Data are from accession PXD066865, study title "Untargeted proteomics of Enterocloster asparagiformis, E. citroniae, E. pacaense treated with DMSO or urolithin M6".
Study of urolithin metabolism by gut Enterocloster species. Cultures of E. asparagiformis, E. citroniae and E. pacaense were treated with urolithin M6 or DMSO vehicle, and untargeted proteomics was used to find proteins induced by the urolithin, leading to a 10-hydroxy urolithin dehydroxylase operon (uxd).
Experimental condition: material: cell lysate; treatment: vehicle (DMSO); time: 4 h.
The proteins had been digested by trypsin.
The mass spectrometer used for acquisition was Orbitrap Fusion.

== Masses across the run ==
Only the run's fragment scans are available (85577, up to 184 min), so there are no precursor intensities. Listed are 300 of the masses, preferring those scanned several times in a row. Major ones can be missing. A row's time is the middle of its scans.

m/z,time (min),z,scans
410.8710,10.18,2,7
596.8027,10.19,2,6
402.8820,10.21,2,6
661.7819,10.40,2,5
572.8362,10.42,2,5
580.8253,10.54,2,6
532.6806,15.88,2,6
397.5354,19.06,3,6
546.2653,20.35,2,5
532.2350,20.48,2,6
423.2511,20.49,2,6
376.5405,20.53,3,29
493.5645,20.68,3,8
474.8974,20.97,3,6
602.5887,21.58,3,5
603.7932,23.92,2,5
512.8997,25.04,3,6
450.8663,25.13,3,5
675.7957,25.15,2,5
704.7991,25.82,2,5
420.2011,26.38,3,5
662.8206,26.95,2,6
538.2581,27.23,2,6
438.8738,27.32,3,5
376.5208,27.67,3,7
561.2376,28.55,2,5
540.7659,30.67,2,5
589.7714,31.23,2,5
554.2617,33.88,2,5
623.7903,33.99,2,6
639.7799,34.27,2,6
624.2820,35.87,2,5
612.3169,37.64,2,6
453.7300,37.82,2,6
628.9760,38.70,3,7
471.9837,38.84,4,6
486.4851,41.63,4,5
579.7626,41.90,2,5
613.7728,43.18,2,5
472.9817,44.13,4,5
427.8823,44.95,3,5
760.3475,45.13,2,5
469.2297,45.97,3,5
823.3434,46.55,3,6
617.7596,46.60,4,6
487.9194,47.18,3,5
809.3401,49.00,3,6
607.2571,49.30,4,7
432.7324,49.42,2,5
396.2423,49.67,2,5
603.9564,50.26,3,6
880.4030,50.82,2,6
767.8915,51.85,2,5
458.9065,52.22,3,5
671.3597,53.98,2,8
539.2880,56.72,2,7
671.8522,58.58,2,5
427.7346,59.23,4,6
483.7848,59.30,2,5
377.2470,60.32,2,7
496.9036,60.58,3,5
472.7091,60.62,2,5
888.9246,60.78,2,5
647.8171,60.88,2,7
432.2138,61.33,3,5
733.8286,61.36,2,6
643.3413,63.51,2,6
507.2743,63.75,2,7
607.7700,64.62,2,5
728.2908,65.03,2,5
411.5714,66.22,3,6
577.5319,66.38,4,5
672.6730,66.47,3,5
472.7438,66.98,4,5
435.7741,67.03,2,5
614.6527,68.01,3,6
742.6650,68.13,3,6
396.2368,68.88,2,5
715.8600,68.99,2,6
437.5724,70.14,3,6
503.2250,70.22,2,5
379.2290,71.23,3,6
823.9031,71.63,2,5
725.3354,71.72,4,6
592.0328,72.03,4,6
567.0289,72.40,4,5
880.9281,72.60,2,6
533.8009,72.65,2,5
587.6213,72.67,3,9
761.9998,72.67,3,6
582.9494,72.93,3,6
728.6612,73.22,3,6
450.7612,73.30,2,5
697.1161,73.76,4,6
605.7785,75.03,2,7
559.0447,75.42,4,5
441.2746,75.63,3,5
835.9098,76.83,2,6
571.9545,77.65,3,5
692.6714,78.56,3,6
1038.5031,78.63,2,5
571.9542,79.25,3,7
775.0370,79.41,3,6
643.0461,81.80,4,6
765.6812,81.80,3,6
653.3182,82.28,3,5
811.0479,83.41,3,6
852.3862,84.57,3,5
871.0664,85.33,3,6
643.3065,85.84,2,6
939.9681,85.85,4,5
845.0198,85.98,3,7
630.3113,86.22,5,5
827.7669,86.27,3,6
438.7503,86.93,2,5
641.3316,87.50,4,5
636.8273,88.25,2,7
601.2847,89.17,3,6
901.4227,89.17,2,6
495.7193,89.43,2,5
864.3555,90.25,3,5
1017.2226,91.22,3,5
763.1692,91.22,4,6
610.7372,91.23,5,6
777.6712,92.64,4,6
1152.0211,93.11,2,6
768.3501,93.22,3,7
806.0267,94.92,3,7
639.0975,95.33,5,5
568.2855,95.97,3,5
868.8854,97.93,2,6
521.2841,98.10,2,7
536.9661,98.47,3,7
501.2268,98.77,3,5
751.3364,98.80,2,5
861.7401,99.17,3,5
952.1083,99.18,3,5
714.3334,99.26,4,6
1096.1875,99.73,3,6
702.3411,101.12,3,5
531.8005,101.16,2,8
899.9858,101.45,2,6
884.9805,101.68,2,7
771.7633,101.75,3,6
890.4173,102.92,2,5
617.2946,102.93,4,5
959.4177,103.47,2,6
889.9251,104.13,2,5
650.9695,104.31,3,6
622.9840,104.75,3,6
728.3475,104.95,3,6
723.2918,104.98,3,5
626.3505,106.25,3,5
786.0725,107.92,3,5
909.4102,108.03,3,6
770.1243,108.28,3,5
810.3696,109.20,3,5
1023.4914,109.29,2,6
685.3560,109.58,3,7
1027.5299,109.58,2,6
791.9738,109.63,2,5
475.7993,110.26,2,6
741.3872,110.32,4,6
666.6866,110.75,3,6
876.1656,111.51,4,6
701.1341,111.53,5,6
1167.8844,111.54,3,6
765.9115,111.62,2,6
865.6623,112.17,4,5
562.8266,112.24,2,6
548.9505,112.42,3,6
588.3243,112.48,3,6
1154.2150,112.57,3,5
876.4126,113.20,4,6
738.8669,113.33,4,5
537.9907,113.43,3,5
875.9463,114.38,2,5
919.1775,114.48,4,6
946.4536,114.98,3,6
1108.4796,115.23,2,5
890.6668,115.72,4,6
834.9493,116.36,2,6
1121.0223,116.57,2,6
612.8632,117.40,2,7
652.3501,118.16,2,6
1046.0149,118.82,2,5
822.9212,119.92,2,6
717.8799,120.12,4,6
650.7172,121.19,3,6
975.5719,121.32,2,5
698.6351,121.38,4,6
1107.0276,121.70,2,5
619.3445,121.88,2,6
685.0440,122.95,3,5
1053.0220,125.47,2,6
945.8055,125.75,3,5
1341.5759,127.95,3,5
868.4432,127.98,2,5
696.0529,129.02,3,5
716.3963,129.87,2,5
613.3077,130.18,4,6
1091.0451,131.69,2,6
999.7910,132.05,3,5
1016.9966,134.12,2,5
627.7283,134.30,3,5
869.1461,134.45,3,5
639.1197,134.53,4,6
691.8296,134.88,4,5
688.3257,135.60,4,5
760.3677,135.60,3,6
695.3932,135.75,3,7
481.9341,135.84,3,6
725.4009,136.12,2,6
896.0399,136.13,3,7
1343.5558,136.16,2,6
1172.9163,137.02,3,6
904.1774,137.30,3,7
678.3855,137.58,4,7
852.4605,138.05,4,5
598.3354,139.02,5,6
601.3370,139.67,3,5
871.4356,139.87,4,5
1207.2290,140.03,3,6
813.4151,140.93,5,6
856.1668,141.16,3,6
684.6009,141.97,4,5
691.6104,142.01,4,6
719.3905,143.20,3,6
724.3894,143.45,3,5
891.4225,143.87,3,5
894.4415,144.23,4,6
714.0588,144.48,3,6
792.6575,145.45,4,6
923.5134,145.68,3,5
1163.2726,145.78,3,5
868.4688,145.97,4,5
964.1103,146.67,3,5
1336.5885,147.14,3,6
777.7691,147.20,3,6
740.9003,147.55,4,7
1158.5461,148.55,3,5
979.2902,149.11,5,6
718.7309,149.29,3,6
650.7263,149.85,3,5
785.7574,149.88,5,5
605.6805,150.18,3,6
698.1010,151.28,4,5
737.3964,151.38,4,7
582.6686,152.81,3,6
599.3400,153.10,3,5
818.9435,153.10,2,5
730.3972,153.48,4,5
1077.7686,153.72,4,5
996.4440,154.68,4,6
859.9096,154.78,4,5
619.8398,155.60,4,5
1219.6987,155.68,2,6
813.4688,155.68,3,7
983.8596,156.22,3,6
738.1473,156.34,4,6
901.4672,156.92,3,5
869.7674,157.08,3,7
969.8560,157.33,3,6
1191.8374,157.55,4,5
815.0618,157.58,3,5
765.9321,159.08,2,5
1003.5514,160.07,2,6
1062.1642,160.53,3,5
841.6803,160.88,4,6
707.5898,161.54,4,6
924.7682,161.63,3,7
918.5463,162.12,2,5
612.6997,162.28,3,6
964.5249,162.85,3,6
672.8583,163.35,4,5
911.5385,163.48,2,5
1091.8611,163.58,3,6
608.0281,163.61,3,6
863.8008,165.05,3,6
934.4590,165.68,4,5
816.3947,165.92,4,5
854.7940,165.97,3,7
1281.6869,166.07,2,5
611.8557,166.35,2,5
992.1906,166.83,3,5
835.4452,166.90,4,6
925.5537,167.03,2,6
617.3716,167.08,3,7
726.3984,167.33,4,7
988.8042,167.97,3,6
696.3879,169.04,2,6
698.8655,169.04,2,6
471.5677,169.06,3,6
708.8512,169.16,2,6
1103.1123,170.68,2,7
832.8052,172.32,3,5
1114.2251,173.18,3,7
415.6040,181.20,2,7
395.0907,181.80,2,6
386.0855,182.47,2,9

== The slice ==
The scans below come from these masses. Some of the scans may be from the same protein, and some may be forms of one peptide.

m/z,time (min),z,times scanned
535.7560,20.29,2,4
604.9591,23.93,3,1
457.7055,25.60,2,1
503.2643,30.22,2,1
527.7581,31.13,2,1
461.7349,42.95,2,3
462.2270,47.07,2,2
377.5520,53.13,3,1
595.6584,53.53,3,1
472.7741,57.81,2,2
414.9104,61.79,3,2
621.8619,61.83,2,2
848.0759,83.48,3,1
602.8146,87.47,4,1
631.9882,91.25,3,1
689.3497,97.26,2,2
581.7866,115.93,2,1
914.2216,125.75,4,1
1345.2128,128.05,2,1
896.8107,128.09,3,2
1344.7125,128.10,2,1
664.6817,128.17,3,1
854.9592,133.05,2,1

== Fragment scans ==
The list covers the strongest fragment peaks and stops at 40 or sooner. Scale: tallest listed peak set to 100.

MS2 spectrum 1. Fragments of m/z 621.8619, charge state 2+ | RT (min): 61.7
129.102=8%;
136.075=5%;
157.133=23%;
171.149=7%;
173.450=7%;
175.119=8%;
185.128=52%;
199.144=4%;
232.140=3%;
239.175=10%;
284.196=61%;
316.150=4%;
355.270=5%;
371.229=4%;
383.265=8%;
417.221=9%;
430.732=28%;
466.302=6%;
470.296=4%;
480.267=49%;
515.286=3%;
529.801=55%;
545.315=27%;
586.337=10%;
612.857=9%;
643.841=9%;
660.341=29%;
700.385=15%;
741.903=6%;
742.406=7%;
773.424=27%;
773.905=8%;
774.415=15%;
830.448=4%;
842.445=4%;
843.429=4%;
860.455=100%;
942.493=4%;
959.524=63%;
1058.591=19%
Identified fragments: 157.133 (a2) | 171.149 (internal VV-CO) | 175.119 (y1) | 185.128 (b2) | 199.144 (internal VV) | 232.140 (y2) | 284.196 (b3) | 316.150 (internal SLD) | 355.270 (a4) | 383.265 (b4) | 417.221 (y4) | 430.732 (y8++) | 470.296 (b5) | 480.267 (y9++) | 529.801 (y10++) | 545.315 (y5) | 586.337 (y11++) | 612.857 (precursor-H2O++) | 660.341 (y6) | 773.424 (y7) | 842.445 (y8-H2O) | 843.429 (y8-NH3) | 860.455 (y8) | 942.493 (y9-NH3) | 959.524 (y9) | 1058.591 (y10)
Proposed peptide: ALVVSLDKNAGR (99%)

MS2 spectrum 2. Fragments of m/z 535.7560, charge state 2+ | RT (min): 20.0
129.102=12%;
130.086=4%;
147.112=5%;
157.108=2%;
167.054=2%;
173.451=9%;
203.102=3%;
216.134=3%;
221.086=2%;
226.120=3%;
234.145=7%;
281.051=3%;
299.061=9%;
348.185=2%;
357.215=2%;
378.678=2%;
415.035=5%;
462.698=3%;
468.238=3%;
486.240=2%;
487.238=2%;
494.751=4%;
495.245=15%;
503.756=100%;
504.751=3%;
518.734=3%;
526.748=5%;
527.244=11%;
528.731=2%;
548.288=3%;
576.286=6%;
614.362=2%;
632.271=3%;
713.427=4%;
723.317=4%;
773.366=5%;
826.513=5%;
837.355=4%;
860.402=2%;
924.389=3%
Identified fragments: 129.102 (y1-H2O) | 130.086 (y1-NH3) | 147.112 (y1) | 216.134 (y2-H2O) | 234.145 (y2) | 348.185 (y3) | 462.698 (b8++) | 503.756 (precursor-CH4SO++) | 526.748 (precursor-H2O++) | 527.244 (precursor-NH3++) | 548.288 (a5) | 576.286 (b5) | 723.317 (b6) | 773.366 (b7-CH4SO) | 837.355 (b7) | 924.389 (b8)
Proposed peptide: RGFTNM[+15.9949]NSK (99%)

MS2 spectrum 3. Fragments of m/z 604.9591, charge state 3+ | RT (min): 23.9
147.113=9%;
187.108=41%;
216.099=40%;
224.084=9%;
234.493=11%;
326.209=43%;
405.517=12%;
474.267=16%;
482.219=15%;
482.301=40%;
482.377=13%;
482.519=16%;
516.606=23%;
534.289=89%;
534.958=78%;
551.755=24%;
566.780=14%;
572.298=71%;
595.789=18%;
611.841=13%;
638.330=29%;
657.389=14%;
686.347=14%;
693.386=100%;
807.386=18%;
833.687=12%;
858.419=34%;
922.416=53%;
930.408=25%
Identified fragments: none made
Proposed peptide: no confident match

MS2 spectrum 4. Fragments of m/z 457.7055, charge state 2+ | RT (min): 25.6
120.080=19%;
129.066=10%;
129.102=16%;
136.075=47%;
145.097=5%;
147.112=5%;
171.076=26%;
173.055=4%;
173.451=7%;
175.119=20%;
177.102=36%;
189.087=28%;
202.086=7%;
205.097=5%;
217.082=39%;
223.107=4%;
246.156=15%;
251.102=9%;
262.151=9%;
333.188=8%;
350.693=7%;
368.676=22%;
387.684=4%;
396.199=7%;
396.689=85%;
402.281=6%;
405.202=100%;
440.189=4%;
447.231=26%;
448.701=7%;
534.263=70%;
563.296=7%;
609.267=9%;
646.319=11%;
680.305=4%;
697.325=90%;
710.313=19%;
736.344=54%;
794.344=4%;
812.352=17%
Identified fragments: 136.075 (imm(Y)) | 175.119 (y1) | 189.087 (a2) | 217.082 (b2) | 223.107 (internal YS-CO) | 251.102 (internal YS) | 262.151 (y2) | 333.188 (y3) | 447.231 (y4) | 534.263 (y5) | 680.305 (y6-NH3) | 697.325 (y6) | 794.344 (y7-H2O) | 812.352 (y7)
Proposed peptide: TDYSNASR isolated at M+1 (90%)

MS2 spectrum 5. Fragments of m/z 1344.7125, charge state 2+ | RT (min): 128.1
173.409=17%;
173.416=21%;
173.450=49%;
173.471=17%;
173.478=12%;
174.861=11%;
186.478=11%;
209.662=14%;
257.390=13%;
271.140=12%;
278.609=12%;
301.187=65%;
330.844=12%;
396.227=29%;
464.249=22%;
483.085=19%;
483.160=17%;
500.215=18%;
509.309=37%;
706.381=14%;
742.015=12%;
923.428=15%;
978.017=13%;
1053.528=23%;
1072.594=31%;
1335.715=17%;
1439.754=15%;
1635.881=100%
Identified fragments: 271.140 (b3) | 301.187 (y3) | 396.227 (internal PLAN) | 464.249 (y4) | 509.309 (internal PLANI) | 706.381 (y6) | 923.428 (b9-NH3) | 1053.528 (b10) | 1072.594 (y20++) | 1335.715 (precursor-H2O++) | 1439.754 (y13) | 1635.881 (y15)
Proposed peptide: VGNC[+58.0055]LPLANIPVGAQIHNIELYPGK (90%)

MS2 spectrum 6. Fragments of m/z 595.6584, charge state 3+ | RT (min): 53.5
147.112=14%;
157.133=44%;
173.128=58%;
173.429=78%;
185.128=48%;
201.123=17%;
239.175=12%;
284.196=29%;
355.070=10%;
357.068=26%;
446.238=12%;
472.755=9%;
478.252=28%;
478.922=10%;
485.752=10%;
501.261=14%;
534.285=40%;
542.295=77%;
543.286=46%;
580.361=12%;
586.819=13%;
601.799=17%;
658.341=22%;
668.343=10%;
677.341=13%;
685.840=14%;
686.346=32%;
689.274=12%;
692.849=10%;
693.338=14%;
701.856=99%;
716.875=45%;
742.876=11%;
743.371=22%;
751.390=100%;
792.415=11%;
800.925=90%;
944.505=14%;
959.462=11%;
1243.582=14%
Relative to scan 1, the neutral mass is about 542.24 Da heavier. The peaks in common include that scan's b2 and b3. Shifted by that mass, divided by the ion's charge: that scan's y4 to 959.462 (y9 here), y8++ to 701.856 (y13++ here), y9++ to 751.390 (y14++ here), y10++ to 800.925 (y15++ here).
Identified fragments: 147.112 (y1) | 157.133 (a2) | 173.128 (internal SL-CO) | 185.128 (b2) | 201.123 (internal SL) | 284.196 (b3) | 446.238 (y4) | 501.261 (y14+++) | 534.285 (y15+++) | 601.799 (y11++) | 658.341 (y12++) | 692.849 (y13-H2O++) | 693.338 (y13-NH3++) | 701.856 (y13++) | 742.876 (y14-NH3++) | 751.390 (y14++) | 792.415 (y15-NH3++) | 800.925 (y15++) | 959.462 (y9)
Proposed peptide: ALVVSLDKNAGRN[+0.9840]NQGK (75%) or ALVVSLDKN[+0.9840]AGRNNQGK (15%) or ALVVSLDKNAGRNN[+0.9840]QGK (5%)
Same sequence; the site is what is uncertain.

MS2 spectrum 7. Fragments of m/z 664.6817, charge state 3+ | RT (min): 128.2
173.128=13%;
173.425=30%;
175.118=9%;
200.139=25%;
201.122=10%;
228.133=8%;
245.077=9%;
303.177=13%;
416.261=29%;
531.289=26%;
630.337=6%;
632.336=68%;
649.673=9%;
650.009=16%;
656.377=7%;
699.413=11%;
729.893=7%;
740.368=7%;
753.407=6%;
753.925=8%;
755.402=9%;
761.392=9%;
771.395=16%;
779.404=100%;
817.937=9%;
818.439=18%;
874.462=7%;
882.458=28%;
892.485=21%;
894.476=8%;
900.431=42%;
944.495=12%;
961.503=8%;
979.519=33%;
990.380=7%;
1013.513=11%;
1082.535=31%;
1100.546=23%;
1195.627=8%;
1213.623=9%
Identified fragments: 173.128 (internal LS-CO) | 175.118 (y1) | 201.122 (internal LS) | 245.077 (internal DE) | 303.177 (y3) | 416.261 (y4) | 531.289 (y5) | 632.336 (y6) | 761.392 (y7-H2O) | 771.395 (b7) | 779.404 (y7) | 892.485 (y8) | 900.431 (b8) | 961.503 (y9-H2O) | 979.519 (y9) | 1013.513 (b9) | 1082.535 (b10-H2O) | 1100.546 (b10) | 1195.627 (b11-H2O) | 1213.623 (b11)
Proposed peptide: KVEEGLDELSLFTDLGAR (99%)

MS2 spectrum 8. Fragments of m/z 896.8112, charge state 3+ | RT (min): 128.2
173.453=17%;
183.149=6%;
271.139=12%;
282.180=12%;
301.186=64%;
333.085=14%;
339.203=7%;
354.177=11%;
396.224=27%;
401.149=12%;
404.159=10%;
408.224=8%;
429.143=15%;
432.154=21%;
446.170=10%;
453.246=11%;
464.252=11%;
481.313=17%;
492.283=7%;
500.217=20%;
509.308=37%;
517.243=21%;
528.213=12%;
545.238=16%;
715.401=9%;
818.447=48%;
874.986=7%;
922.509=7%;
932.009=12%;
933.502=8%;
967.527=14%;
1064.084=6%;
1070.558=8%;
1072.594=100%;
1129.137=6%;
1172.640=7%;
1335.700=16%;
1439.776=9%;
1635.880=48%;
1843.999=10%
The same neutral mass as scan 5, at another charge and at about the same time. The peaks in common include scan 5's b3, y3, y4, y15 and y20++.
Identified fragments: 271.139 (b3) | 282.180 (internal PLA) | 301.186 (y3) | 333.085 (internal GNC[+58.0055]) | 396.224 (internal PLAN) | 404.159 (a4) | 432.154 (b4) | 446.170 (internal GNC[+58.0055]L) | 453.246 (internal PVGAQ) | 464.252 (y4) | 509.308 (internal PLANI) | 517.243 (a5) | 528.213 (b5-NH3) | 545.238 (b5) | 818.447 (y15++) | 874.986 (y16++) | 932.009 (y17++) | 933.502 (y8) | 967.527 (y18++) | 1064.084 (y20-NH3++) | 1070.558 (y9) | 1072.594 (y20++) | 1129.137 (y21++) | 1635.880 (y15)
Proposed peptide: VGNC[+58.0055]LPLANIPVGAQIHNIELYPGK (90%)

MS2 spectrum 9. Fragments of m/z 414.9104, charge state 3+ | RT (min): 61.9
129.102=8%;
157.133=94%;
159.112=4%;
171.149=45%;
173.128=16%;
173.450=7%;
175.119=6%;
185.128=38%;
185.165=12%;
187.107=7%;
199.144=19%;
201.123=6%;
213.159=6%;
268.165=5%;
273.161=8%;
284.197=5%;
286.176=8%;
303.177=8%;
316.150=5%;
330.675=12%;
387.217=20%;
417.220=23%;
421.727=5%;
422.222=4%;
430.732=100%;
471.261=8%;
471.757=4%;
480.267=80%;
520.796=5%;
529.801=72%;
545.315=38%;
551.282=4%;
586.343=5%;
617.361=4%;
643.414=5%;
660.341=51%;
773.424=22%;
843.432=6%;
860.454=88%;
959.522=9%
Same neutral mass as scan 1, at another charge and at about the same time. Recurring here: scan 1's y6, y7, y8, y8++, y9, y9++, y10++ and y11++.
Identified fragments: 157.133 (a2) | 159.112 (internal VS-CO) | 171.149 (internal VV-CO) | 173.128 (internal SL-CO) | 175.119 (y1) | 185.128 (b2) | 185.165 (internal LV-CO) | 187.107 (internal VS) | 199.144 (internal VV) | 201.123 (internal SL) | 213.159 (internal LV) | 268.165 (internal VVS-H2O) | 273.161 (y5++) | 284.197 (b3) | 286.176 (internal VVS) | 303.177 (y3) | 316.150 (internal SLD) | 330.675 (y6++) | 387.217 (y7++) | 417.220 (y4) | 421.727 (y8-H2O++) | 422.222 (y8-NH3++) | 430.732 (y8++) | 471.261 (y9-H2O++) | 471.757 (y9-NH3++) | 480.267 (y9++) | 520.796 (y10-H2O++) | 529.801 (y10++) | 545.315 (y5) | 586.343 (y11++) | 660.341 (y6) | 773.424 (y7) | 843.432 (y8-NH3) | 860.454 (y8) | 959.522 (y9)
Proposed peptide: ALVVSLDKNAGR (99%)

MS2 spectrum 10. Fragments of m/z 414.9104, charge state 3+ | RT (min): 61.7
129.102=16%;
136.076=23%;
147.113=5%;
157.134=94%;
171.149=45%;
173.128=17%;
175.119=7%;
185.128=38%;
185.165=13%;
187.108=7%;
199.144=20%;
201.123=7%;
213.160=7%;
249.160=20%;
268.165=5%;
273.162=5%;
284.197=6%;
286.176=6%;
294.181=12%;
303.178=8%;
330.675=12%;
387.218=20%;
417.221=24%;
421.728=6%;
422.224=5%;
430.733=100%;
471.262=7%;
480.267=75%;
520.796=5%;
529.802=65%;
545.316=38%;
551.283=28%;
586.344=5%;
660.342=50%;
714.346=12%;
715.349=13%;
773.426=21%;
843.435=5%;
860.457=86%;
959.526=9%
Same precursor as scan 9 and at about the same time. The peaks in common include that scan's y7, y7++, y8, y8++, y9, y9++, y10++ and y11++.
Identified fragments: 157.134 (a2) | 171.149 (internal VV-CO) | 173.128 (internal SL-CO) | 175.119 (y1) | 185.128 (b2) | 185.165 (internal LV-CO) | 187.108 (internal VS) | 199.144 (internal VV) | 201.123 (internal SL) | 213.160 (internal LV) | 268.165 (internal VVS-H2O) | 273.162 (y5++) | 284.197 (b3) | 286.176 (internal VVS) | 303.178 (y3) | 330.675 (y6++) | 387.218 (y7++) | 417.221 (y4) | 421.728 (y8-H2O++) | 422.224 (y8-NH3++) | 430.733 (y8++) | 471.262 (y9-H2O++) | 480.267 (y9++) | 520.796 (y10-H2O++) | 529.802 (y10++) | 545.316 (y5) | 586.344 (y11++) | 660.342 (y6) | 773.426 (y7) | 843.435 (y8-NH3) | 860.457 (y8) | 959.526 (y9)
Proposed peptide: ALVVSLDKNAGR (99%)

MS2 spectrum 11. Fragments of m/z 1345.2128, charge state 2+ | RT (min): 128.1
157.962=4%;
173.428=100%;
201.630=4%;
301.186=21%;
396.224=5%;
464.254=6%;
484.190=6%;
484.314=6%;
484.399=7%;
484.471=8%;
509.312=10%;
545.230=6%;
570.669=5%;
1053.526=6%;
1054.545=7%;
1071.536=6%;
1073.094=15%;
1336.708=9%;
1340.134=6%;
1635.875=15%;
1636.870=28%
Identified fragments: 301.186 (y3) | 464.254 (y4) | 545.230 (b5) | 1053.526 (b10) | 1635.875 (y15) | 1636.870 (y15 M+1)
Proposed peptide: VGNC[+58.0055]LPLANIPVGAQIHNIELYPGK isolated at M+1 (55%) or another sequence or form (45%)

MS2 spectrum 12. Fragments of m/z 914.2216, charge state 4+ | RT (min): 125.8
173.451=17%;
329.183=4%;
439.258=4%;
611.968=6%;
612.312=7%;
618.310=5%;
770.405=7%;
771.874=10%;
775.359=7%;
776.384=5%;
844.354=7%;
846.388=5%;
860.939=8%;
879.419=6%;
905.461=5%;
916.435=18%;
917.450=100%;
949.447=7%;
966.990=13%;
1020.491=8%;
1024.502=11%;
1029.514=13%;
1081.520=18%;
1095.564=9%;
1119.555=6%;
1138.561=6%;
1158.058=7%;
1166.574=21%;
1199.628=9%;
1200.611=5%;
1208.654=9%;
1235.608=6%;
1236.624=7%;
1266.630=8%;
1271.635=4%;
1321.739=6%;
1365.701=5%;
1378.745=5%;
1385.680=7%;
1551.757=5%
Identified fragments: none made
Proposed peptide: no reliable match
A peptide near this m/z would explain some peaks: VKEAGPSTPVEILGLNDVPNAGEVFVATESEKEAR, charge 4, m/z 913.97; its peaks: 770.405 (b8) | 1020.491 (y9) | 1095.564 (b11) | 1208.654 (b12) | 1266.630 (y11) | 1321.739 (b13) | 1365.701 (y12) | 1551.757 (y14)

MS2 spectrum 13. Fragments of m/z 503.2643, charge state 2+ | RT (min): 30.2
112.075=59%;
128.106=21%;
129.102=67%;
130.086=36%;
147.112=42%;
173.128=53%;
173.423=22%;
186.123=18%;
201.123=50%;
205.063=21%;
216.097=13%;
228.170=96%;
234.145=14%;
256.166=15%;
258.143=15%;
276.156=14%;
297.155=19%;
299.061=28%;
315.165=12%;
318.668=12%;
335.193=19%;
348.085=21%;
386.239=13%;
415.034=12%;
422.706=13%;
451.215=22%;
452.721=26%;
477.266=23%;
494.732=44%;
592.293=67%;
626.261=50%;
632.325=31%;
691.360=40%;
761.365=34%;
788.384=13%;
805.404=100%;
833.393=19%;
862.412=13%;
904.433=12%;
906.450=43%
Identified fragments: 129.102 (y1-H2O) | 130.086 (y1-NH3) | 147.112 (y1) | 173.128 (a2) | 201.123 (b2) | 216.097 (internal TN) | 234.145 (y2) | 297.155 (b3-H2O) | 315.165 (b3) | 335.193 (y3) | 477.266 (y5) | 592.293 (y6) | 691.360 (y7) | 805.404 (y8) | 906.450 (y9)
Proposed peptide: VTNVDAATSK (99%)

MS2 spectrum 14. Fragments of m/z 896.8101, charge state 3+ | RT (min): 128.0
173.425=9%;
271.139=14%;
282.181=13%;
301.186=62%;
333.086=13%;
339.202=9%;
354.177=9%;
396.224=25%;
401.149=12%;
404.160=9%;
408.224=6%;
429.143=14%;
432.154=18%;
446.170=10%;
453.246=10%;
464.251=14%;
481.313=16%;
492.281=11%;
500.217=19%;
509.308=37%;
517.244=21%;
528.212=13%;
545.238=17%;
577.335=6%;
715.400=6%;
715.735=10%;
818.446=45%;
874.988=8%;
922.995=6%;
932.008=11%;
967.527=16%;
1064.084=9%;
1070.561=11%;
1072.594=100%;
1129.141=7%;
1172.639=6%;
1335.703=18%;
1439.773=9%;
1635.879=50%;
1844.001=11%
Same neutral mass as scan 5, in a different charge state and at about the same time. The peaks in common include that scan's b3, y3, y4, y13, y15 and y20++.
Identified fragments: 271.139 (b3) | 282.181 (internal PLA) | 301.186 (y3) | 333.086 (internal GNC[+58.0055]) | 396.224 (internal PLAN) | 404.160 (a4) | 432.154 (b4) | 446.170 (internal GNC[+58.0055]L) | 453.246 (internal PVGAQ) | 464.251 (y4) | 509.308 (internal PLANI) | 517.244 (a5) | 528.212 (b5-NH3) | 545.238 (b5) | 577.335 (y5) | 818.446 (y15++) | 874.988 (y16++) | 922.995 (y17-H2O++) | 932.008 (y17++) | 967.527 (y18++) | 1064.084 (y20-NH3++) | 1070.561 (y9) | 1072.594 (y20++) | 1129.141 (y21++) | 1439.773 (y13) | 1635.879 (y15)
Proposed peptide: VGNC[+58.0055]LPLANIPVGAQIHNIELYPGK (90%)

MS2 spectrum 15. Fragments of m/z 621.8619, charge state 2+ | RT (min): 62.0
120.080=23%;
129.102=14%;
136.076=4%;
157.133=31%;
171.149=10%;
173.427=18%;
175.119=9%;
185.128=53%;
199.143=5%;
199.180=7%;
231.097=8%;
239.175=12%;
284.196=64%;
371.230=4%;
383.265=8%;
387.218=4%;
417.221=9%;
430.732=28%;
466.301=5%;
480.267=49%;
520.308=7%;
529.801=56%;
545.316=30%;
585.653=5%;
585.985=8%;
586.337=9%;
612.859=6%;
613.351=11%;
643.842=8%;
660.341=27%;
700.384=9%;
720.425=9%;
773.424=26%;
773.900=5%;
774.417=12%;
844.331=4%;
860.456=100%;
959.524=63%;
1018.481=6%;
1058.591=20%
The same precursor as scan 1 and at about the same time. Recurring here: scan 1's y7, y8, y8++, y9, y9++, y10, y10++ and y11++.
Identified fragments: 157.133 (a2) | 171.149 (internal VV-CO) | 175.119 (y1) | 185.128 (b2) | 199.143 (internal VV) | 284.196 (b3) | 383.265 (b4) | 387.218 (y7++) | 417.221 (y4) | 430.732 (y8++) | 480.267 (y9++) | 529.801 (y10++) | 545.316 (y5) | 586.337 (y11++) | 612.859 (precursor-H2O++) | 613.351 (precursor-NH3++) | 660.341 (y6) | 773.424 (y7) | 860.456 (y8) | 959.524 (y9) | 1058.591 (y10)
Proposed peptide: ALVVSLDKNAGR (99%)

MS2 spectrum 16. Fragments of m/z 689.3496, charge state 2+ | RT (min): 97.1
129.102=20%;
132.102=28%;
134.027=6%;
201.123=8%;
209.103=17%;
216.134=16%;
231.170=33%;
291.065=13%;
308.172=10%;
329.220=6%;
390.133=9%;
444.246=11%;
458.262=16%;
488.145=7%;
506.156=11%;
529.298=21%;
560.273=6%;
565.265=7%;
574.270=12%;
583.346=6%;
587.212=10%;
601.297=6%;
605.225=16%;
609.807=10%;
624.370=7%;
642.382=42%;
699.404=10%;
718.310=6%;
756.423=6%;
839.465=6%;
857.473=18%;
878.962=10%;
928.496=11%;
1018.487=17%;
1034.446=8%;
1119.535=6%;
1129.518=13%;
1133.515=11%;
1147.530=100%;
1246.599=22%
Identified fragments: 132.102 (y1) | 216.134 (b2) | 231.170 (y2) | 291.065 (internal C[+58.0055]E) | 329.220 (b3) | 390.133 (internal C[+58.0055]EV) | 458.262 (b4) | 529.298 (b5) | 565.265 (b11-H2O++) | 574.270 (b11++) | 624.370 (b6-H2O) | 642.382 (b6) | 699.404 (b7) | 718.310 (y7-H2O) | 756.423 (b8) | 839.465 (b9-H2O) | 857.473 (b9) | 1018.487 (b10) | 1119.535 (a11) | 1129.518 (b11-H2O) | 1147.530 (b11) | 1246.599 (b12)
Proposed peptide: SKIEALGGTC[+58.0055]EVI (90%)

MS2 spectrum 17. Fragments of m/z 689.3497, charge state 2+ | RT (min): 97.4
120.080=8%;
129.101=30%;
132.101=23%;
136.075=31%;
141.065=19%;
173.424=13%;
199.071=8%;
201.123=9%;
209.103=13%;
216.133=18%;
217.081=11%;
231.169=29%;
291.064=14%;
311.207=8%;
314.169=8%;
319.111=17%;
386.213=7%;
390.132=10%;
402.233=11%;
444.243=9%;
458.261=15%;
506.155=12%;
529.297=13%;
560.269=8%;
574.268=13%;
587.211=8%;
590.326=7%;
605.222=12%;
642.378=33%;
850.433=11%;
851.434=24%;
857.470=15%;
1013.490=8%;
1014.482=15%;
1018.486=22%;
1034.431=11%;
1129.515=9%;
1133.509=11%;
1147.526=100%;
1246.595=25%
The same precursor as scan 16 and at about the same time. Shared peaks include that scan's b6, b9, b10, b11, b11++, b12, y1 and y2.
Identified fragments: 132.101 (y1) | 216.133 (b2) | 231.169 (y2) | 291.064 (internal C[+58.0055]E) | 311.207 (b3-H2O) | 314.169 (internal IEA) | 390.132 (internal C[+58.0055]EV) | 458.261 (b4) | 529.297 (b5) | 574.268 (b11++) | 642.378 (b6) | 857.470 (b9) | 1018.486 (b10) | 1129.515 (b11-H2O) | 1147.526 (b11) | 1246.595 (b12)
Proposed peptide: SKIEALGGTC[+58.0055]EVI (90%)

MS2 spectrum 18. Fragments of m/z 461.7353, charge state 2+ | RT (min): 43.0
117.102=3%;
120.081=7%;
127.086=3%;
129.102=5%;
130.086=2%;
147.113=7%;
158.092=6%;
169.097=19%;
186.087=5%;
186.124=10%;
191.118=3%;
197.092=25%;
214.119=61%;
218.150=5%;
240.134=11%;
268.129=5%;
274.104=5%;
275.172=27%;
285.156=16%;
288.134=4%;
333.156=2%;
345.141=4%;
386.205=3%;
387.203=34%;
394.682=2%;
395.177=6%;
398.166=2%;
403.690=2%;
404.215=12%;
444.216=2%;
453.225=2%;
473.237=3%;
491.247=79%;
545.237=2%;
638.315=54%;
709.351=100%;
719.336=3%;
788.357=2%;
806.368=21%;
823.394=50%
Identified fragments: 120.081 (imm(F)) | 129.102 (y1-H2O) | 130.086 (y1-NH3) | 147.113 (y1) | 158.092 (internal NA-CO) | 186.087 (internal NA) | 186.124 (a2) | 197.092 (b2-NH3) | 214.119 (b2) | 218.150 (y2) | 268.129 (b3-NH3) | 274.104 (internal SEG) | 275.172 (y3) | 285.156 (b3) | 333.156 (internal NAF) | 345.141 (internal SEGA) | 386.205 (y4-H2O) | 403.690 (y8-NH3++) | 404.215 (y4) | 453.225 (precursor-NH3++) | 473.237 (y5-H2O) | 491.247 (y5) | 638.315 (y6) | 709.351 (y7) | 806.368 (y8-NH3) | 823.394 (y8)
Proposed peptide: VNAFSEGAK (99%)

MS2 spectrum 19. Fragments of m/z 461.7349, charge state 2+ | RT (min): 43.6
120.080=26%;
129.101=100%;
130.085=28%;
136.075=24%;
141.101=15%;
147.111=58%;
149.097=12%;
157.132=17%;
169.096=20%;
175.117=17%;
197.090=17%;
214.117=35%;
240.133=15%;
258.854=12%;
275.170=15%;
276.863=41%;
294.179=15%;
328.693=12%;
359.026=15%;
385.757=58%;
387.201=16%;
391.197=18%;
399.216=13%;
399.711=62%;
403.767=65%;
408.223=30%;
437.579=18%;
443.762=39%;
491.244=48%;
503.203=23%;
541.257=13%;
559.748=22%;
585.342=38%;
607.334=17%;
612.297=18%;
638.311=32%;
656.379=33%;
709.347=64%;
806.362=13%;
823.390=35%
The same precursor as scan 18. The peaks in common include that scan's b2, y1, y3, y5, y6, y7 and y8.
Identified fragments: 120.080 (imm(F)) | 129.101 (y1-H2O) | 130.085 (y1-NH3) | 147.111 (y1) | 197.090 (b2-NH3) | 214.117 (b2) | 275.170 (y3) | 491.244 (y5) | 638.311 (y6) | 709.347 (y7) | 806.362 (y8-NH3) | 823.390 (y8)
Proposed peptide: VNAFSEGAK (99%)

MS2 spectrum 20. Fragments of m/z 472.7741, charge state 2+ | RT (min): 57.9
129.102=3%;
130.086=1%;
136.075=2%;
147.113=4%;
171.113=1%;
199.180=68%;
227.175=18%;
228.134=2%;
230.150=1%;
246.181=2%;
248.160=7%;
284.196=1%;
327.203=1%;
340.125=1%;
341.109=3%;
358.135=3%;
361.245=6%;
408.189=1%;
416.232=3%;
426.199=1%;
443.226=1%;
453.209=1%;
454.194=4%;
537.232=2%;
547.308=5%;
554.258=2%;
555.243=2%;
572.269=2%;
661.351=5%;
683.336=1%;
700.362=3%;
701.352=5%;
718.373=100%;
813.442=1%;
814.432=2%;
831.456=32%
Identified fragments: 129.102 (y1-H2O) | 130.086 (y1-NH3) | 147.113 (y1) | 171.113 (internal LG) | 199.180 (a2) | 227.175 (b2) | 230.150 (y2-H2O) | 248.160 (y2) | 284.196 (b3) | 358.135 (internal GNGE) | 361.245 (y3) | 416.232 (y8++) | 547.308 (y5) | 661.351 (y6) | 700.362 (y7-H2O) | 701.352 (y7-NH3) | 718.373 (y7) | 813.442 (y8-H2O) | 814.432 (y8-NH3) | 831.456 (y8)
Proposed peptide: ILGNGELTK (99%)

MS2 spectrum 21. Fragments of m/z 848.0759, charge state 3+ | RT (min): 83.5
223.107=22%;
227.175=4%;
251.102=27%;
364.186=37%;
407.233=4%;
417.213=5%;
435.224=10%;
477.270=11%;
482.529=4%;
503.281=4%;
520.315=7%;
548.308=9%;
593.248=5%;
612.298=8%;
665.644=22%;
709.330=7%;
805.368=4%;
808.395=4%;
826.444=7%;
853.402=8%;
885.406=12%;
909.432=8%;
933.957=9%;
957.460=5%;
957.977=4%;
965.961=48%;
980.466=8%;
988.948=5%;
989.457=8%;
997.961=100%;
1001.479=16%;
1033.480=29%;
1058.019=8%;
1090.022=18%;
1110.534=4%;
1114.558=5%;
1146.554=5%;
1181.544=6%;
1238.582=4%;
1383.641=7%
Identified fragments: 223.107 (a2) | 227.175 (internal IL) | 251.102 (b2) | 364.186 (b3) | 477.270 (b4) | 520.315 (a5) | 548.308 (b5) | 612.298 (internal PQGLTD) | 805.368 (y8) | 853.402 (y17-CH4SO++) | 885.406 (y17++) | 965.961 (y19-CH4SO++) | 988.948 (y19-H2O++) | 989.457 (y19-NH3++) | 997.961 (y19++) | 1001.479 (y20-CH4SO++) | 1033.480 (y20++) | 1058.019 (y21-CH4SO++) | 1090.022 (y21++) | 1114.558 (y22-CH4SO++) | 1146.554 (y22++)
Proposed peptide: SYILAPQGLTDGM[+15.9949]KVM[+15.9949]SGENAEAK (90%)

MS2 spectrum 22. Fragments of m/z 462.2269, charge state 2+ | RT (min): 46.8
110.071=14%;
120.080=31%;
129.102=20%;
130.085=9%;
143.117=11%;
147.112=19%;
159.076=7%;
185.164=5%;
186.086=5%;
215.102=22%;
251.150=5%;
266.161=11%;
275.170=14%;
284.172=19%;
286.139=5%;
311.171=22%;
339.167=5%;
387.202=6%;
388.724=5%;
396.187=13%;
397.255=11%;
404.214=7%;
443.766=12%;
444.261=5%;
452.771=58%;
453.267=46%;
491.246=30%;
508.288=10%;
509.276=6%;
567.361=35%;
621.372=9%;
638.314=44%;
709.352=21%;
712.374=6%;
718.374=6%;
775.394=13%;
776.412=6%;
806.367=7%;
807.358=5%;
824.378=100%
Against scan 18, this peptide measures about 0.98 Da heavier. Shared peaks include that scan's y1, y3, y4, y5, y6 and y7. Moved by the same mass: scan 18's b2 to 215.102, b3 to 286.139, y8 to 824.378.
Identified fragments: 120.080 (imm(F)) | 129.102 (y1-H2O) | 130.085 (y1-NH3) | 147.112 (y1) | 215.102 (b2) | 275.170 (y3) | 286.139 (b3) | 404.214 (y4) | 491.246 (y5) | 638.314 (y6) | 709.352 (y7) | 806.367 (y8-H2O) | 807.358 (y8-NH3) | 824.378 (y8)
Proposed peptide: VN[+0.9840]AFSEGAK (99%)

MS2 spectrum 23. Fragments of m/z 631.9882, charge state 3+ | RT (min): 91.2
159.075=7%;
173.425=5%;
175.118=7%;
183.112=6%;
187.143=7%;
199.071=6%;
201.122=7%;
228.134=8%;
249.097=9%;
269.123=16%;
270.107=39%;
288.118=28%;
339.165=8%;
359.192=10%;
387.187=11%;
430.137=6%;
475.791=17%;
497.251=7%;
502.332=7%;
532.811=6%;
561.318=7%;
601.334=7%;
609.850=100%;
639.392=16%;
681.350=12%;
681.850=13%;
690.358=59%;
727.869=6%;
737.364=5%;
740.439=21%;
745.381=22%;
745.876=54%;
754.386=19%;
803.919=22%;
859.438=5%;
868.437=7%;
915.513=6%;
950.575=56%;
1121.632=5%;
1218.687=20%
Identified fragments: 159.075 (b2) | 175.118 (y1) | 228.134 (internal VQ) | 269.123 (internal PGN) | 270.107 (b3-H2O) | 288.118 (b3) | 359.192 (a4) | 387.187 (b4) | 430.137 (internal C[+58.0055]PGN) | 475.791 (y8++) | 502.332 (y4) | 532.811 (y9++) | 561.318 (y10++) | 601.334 (y11-NH3++) | 609.850 (y11++) | 639.392 (y5) | 681.350 (y12-H2O++) | 681.850 (y12-NH3++) | 690.358 (y12++) | 740.439 (y6) | 745.381 (y13-H2O++) | 745.876 (y13-NH3++) | 754.386 (y13++) | 803.919 (y14++) | 859.438 (y15-H2O++) | 868.437 (y15++) | 950.575 (y8) | 1121.632 (y10) | 1218.687 (y11)
Proposed peptide: ASEVQC[+58.0055]PGNPLTHTILR (90%)

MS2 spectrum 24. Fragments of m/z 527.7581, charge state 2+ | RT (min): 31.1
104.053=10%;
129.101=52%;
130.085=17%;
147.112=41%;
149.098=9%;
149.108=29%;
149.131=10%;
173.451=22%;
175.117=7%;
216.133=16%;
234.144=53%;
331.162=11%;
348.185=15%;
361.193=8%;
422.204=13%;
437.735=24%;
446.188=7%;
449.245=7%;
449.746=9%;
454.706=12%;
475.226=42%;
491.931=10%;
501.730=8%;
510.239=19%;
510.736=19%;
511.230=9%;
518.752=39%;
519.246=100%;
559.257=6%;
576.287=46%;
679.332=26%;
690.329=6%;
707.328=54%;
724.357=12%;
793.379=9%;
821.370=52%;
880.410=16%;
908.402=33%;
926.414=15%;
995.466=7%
Against scan 2, the neutral mass is about 16.00 Da lighter. Shared peaks include scan 2's b5, y1, y2 and y3. Shifted by that mass, divided by the ion's charge: scan 2's b6 to 707.328, b7 to 821.370, b8 to 908.402, b8++ to 454.706.
Identified fragments: 104.053 (imm(M)) | 129.101 (y1-H2O) | 130.085 (y1-NH3) | 147.112 (y1) | 216.133 (y2-H2O) | 234.144 (y2) | 331.162 (y3-NH3) | 348.185 (y3) | 361.193 (b3) | 446.188 (b8-NH3++) | 454.706 (b8++) | 518.752 (precursor-H2O++) | 519.246 (precursor-NH3++) | 559.257 (b5-NH3) | 576.287 (b5) | 679.332 (a6) | 707.328 (b6) | 793.379 (a7) | 821.370 (b7) | 880.410 (a8) | 908.402 (b8)
Proposed peptide: RGFTNMNSK (99%)

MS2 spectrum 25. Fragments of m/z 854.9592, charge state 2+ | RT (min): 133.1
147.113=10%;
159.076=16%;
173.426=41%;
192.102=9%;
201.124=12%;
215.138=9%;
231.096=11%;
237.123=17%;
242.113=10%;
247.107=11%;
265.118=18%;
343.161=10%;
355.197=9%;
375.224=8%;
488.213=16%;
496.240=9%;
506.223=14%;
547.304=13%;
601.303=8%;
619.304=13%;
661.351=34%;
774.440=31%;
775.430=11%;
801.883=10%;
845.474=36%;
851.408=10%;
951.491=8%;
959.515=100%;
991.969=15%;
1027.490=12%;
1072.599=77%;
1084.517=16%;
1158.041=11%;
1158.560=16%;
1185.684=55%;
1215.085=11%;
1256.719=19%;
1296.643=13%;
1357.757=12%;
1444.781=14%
Identified fragments: 147.113 (y1) | 237.123 (a2) | 247.107 (b2-H2O) | 265.118 (b2) | 375.224 (y3) | 506.223 (b5-H2O) | 547.304 (y5) | 619.304 (b6-H2O) | 661.351 (y6) | 774.440 (y7) | 845.474 (y8) | 959.515 (y9) | 1072.599 (y10) | 1185.684 (y11) | 1256.719 (y12) | 1357.757 (y13)
Proposed peptide: YTSTALLNAINTALDK (99%)

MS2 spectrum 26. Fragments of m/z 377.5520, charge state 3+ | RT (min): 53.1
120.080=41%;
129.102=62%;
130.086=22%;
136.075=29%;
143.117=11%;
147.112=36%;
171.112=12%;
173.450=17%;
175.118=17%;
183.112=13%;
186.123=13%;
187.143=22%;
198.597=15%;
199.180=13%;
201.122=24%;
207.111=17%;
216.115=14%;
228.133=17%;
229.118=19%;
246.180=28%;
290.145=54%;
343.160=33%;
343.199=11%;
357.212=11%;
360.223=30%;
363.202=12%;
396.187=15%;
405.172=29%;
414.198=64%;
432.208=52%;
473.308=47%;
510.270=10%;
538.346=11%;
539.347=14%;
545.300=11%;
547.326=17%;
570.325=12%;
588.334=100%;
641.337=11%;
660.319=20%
Identified fragments: none made
Proposed peptide: none found

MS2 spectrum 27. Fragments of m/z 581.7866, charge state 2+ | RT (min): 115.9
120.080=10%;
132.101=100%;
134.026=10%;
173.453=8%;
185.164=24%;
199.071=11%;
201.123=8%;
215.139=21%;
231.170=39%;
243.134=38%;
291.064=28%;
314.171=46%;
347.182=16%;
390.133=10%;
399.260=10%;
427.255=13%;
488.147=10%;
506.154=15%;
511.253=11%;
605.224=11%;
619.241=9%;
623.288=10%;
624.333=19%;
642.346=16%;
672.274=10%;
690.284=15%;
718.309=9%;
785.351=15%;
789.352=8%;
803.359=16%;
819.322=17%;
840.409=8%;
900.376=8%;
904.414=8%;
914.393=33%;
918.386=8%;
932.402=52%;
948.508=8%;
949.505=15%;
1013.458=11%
Against scan 16, the neutral mass is about 215.13 Da lighter. The peaks in common include that scan's y1 and y2. Moved by the same mass: scan 16's b4 to 243.134 (b2 here), b5 to 314.171 (b3 here), b6 to 427.255 (b4 here), b9 to 642.346 (b7 here), b10 to 803.359 (b8 here).
Identified fragments: 132.101 (y1) | 215.139 (a2) | 231.170 (y2) | 243.134 (b2) | 291.064 (internal C[+58.0055]E) | 314.171 (b3) | 390.133 (internal C[+58.0055]EV) | 399.260 (a4) | 427.255 (b4) | 624.333 (b7-H2O) | 642.346 (b7) | 718.309 (y7-H2O) | 785.351 (b8-H2O) | 803.359 (b8) | 914.393 (b9-H2O) | 932.402 (b9) | 1013.458 (b10-H2O)
Proposed peptide: IEALGGTC[+58.0055]EVI (90%)

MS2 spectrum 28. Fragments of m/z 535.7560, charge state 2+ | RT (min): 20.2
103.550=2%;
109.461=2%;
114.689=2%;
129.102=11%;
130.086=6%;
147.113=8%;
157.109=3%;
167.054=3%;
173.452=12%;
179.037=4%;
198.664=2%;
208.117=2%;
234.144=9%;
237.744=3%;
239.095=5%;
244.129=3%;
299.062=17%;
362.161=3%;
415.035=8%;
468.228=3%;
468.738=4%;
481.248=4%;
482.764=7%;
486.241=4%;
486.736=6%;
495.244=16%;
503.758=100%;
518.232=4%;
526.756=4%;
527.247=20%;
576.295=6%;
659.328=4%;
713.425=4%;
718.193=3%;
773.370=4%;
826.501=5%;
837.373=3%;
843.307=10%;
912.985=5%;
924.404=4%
The same precursor as scan 2 and at about the same time. Shared peaks include scan 2's b5, b7, b8, y1 and y2.
Identified fragments: 129.102 (y1-H2O) | 130.086 (y1-NH3) | 147.113 (y1) | 234.144 (y2) | 362.161 (b6++) | 503.758 (precursor-CH4SO++) | 526.756 (precursor-H2O++) | 527.247 (precursor-NH3++) | 576.295 (b5) | 659.328 (b6-CH4SO) | 773.370 (b7-CH4SO) | 837.373 (b7) | 924.404 (b8)
Proposed peptide: RGFTNM[+15.9949]NSK (98%)

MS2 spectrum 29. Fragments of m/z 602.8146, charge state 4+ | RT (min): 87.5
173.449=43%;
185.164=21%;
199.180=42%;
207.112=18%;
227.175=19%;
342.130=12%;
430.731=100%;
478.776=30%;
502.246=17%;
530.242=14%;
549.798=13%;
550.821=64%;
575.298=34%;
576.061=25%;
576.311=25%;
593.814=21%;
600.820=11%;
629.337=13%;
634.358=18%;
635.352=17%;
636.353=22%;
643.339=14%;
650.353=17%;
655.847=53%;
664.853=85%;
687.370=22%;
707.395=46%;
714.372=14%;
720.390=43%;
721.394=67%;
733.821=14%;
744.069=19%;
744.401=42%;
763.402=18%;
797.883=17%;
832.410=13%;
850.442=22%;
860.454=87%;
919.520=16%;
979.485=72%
Identified fragments: none made
Proposed peptide: unidentified

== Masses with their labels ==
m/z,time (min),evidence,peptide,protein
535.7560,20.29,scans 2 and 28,RGFTNM[+15.9949]NSK,rplO
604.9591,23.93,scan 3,unlabelled,-
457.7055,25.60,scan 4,TDYSNASR isolated at M+1,-
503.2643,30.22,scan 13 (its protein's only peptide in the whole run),VTNVDAATSK,Trypsin (C0D058) (rests on one peptide)
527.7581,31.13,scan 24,RGFTNMNSK,rplO
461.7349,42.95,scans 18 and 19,VNAFSEGAK,rplO
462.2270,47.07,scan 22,VN[+0.9840]AFSEGAK,rplO
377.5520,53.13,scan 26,unlabelled,-
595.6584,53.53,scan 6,ALVVSLDKNAGRN[+0.9840]NQGK (site uncertain),rplB
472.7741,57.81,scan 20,ILGNGELTK,rplO
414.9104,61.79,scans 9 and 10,ALVVSLDKNAGR,rplB
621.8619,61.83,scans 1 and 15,ALVVSLDKNAGR,rplB
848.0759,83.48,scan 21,SYILAPQGLTDGM[+15.9949]KVM[+15.9949]SGENAEAK,rplB
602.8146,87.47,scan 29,unlabelled,-
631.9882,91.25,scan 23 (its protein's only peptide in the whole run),ASEVQC[+58.0055]PGNPLTHTILR,Phospho-2-dehydro-3-deoxyheptonate aldolase (A0ABV1D8X0) (rests on one peptide)
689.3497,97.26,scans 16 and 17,SKIEALGGTC[+58.0055]EVI,rplO
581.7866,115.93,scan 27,IEALGGTC[+58.0055]EVI,rplO
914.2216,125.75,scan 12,unlabelled,-
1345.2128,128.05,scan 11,VGNC[+58.0055]LPLANIPVGAQIHNIELYPGK isolated at M+1 (uncertain),"rplB, if the peptide is right"
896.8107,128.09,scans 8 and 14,VGNC[+58.0055]LPLANIPVGAQIHNIELYPGK,rplB
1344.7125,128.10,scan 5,VGNC[+58.0055]LPLANIPVGAQIHNIELYPGK,rplB
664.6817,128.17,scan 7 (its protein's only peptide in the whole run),KVEEGLDELSLFTDLGAR,prmA (rests on one peptide)
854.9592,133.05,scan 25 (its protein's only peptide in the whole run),YTSTALLNAINTALDK,Uncharacterized protein with FMN-binding domain (A0A3E2VQW5) (rests on one peptide)

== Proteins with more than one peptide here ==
- Scans 1, 5, 6, 8, 9, 10, 14, 15 and 21: 4 peptides of Large ribosomal subunit protein uL2 (rplB, C0CVI3, [Clostridium] asparagiforme). These scans cover residues 17-33 and 88-136 of its 266 residues. Scan 11 may belong here too.
- Scans 2, 16, 17, 18, 19, 20, 22, 24, 27 and 28: 5 peptides of Large ribosomal subunit protein uL15 (rplO, A0A3E2V8D9, Enterocloster citroniae). These scans cover residues 64-72, 111-119 and 125-146 of its 146 residues.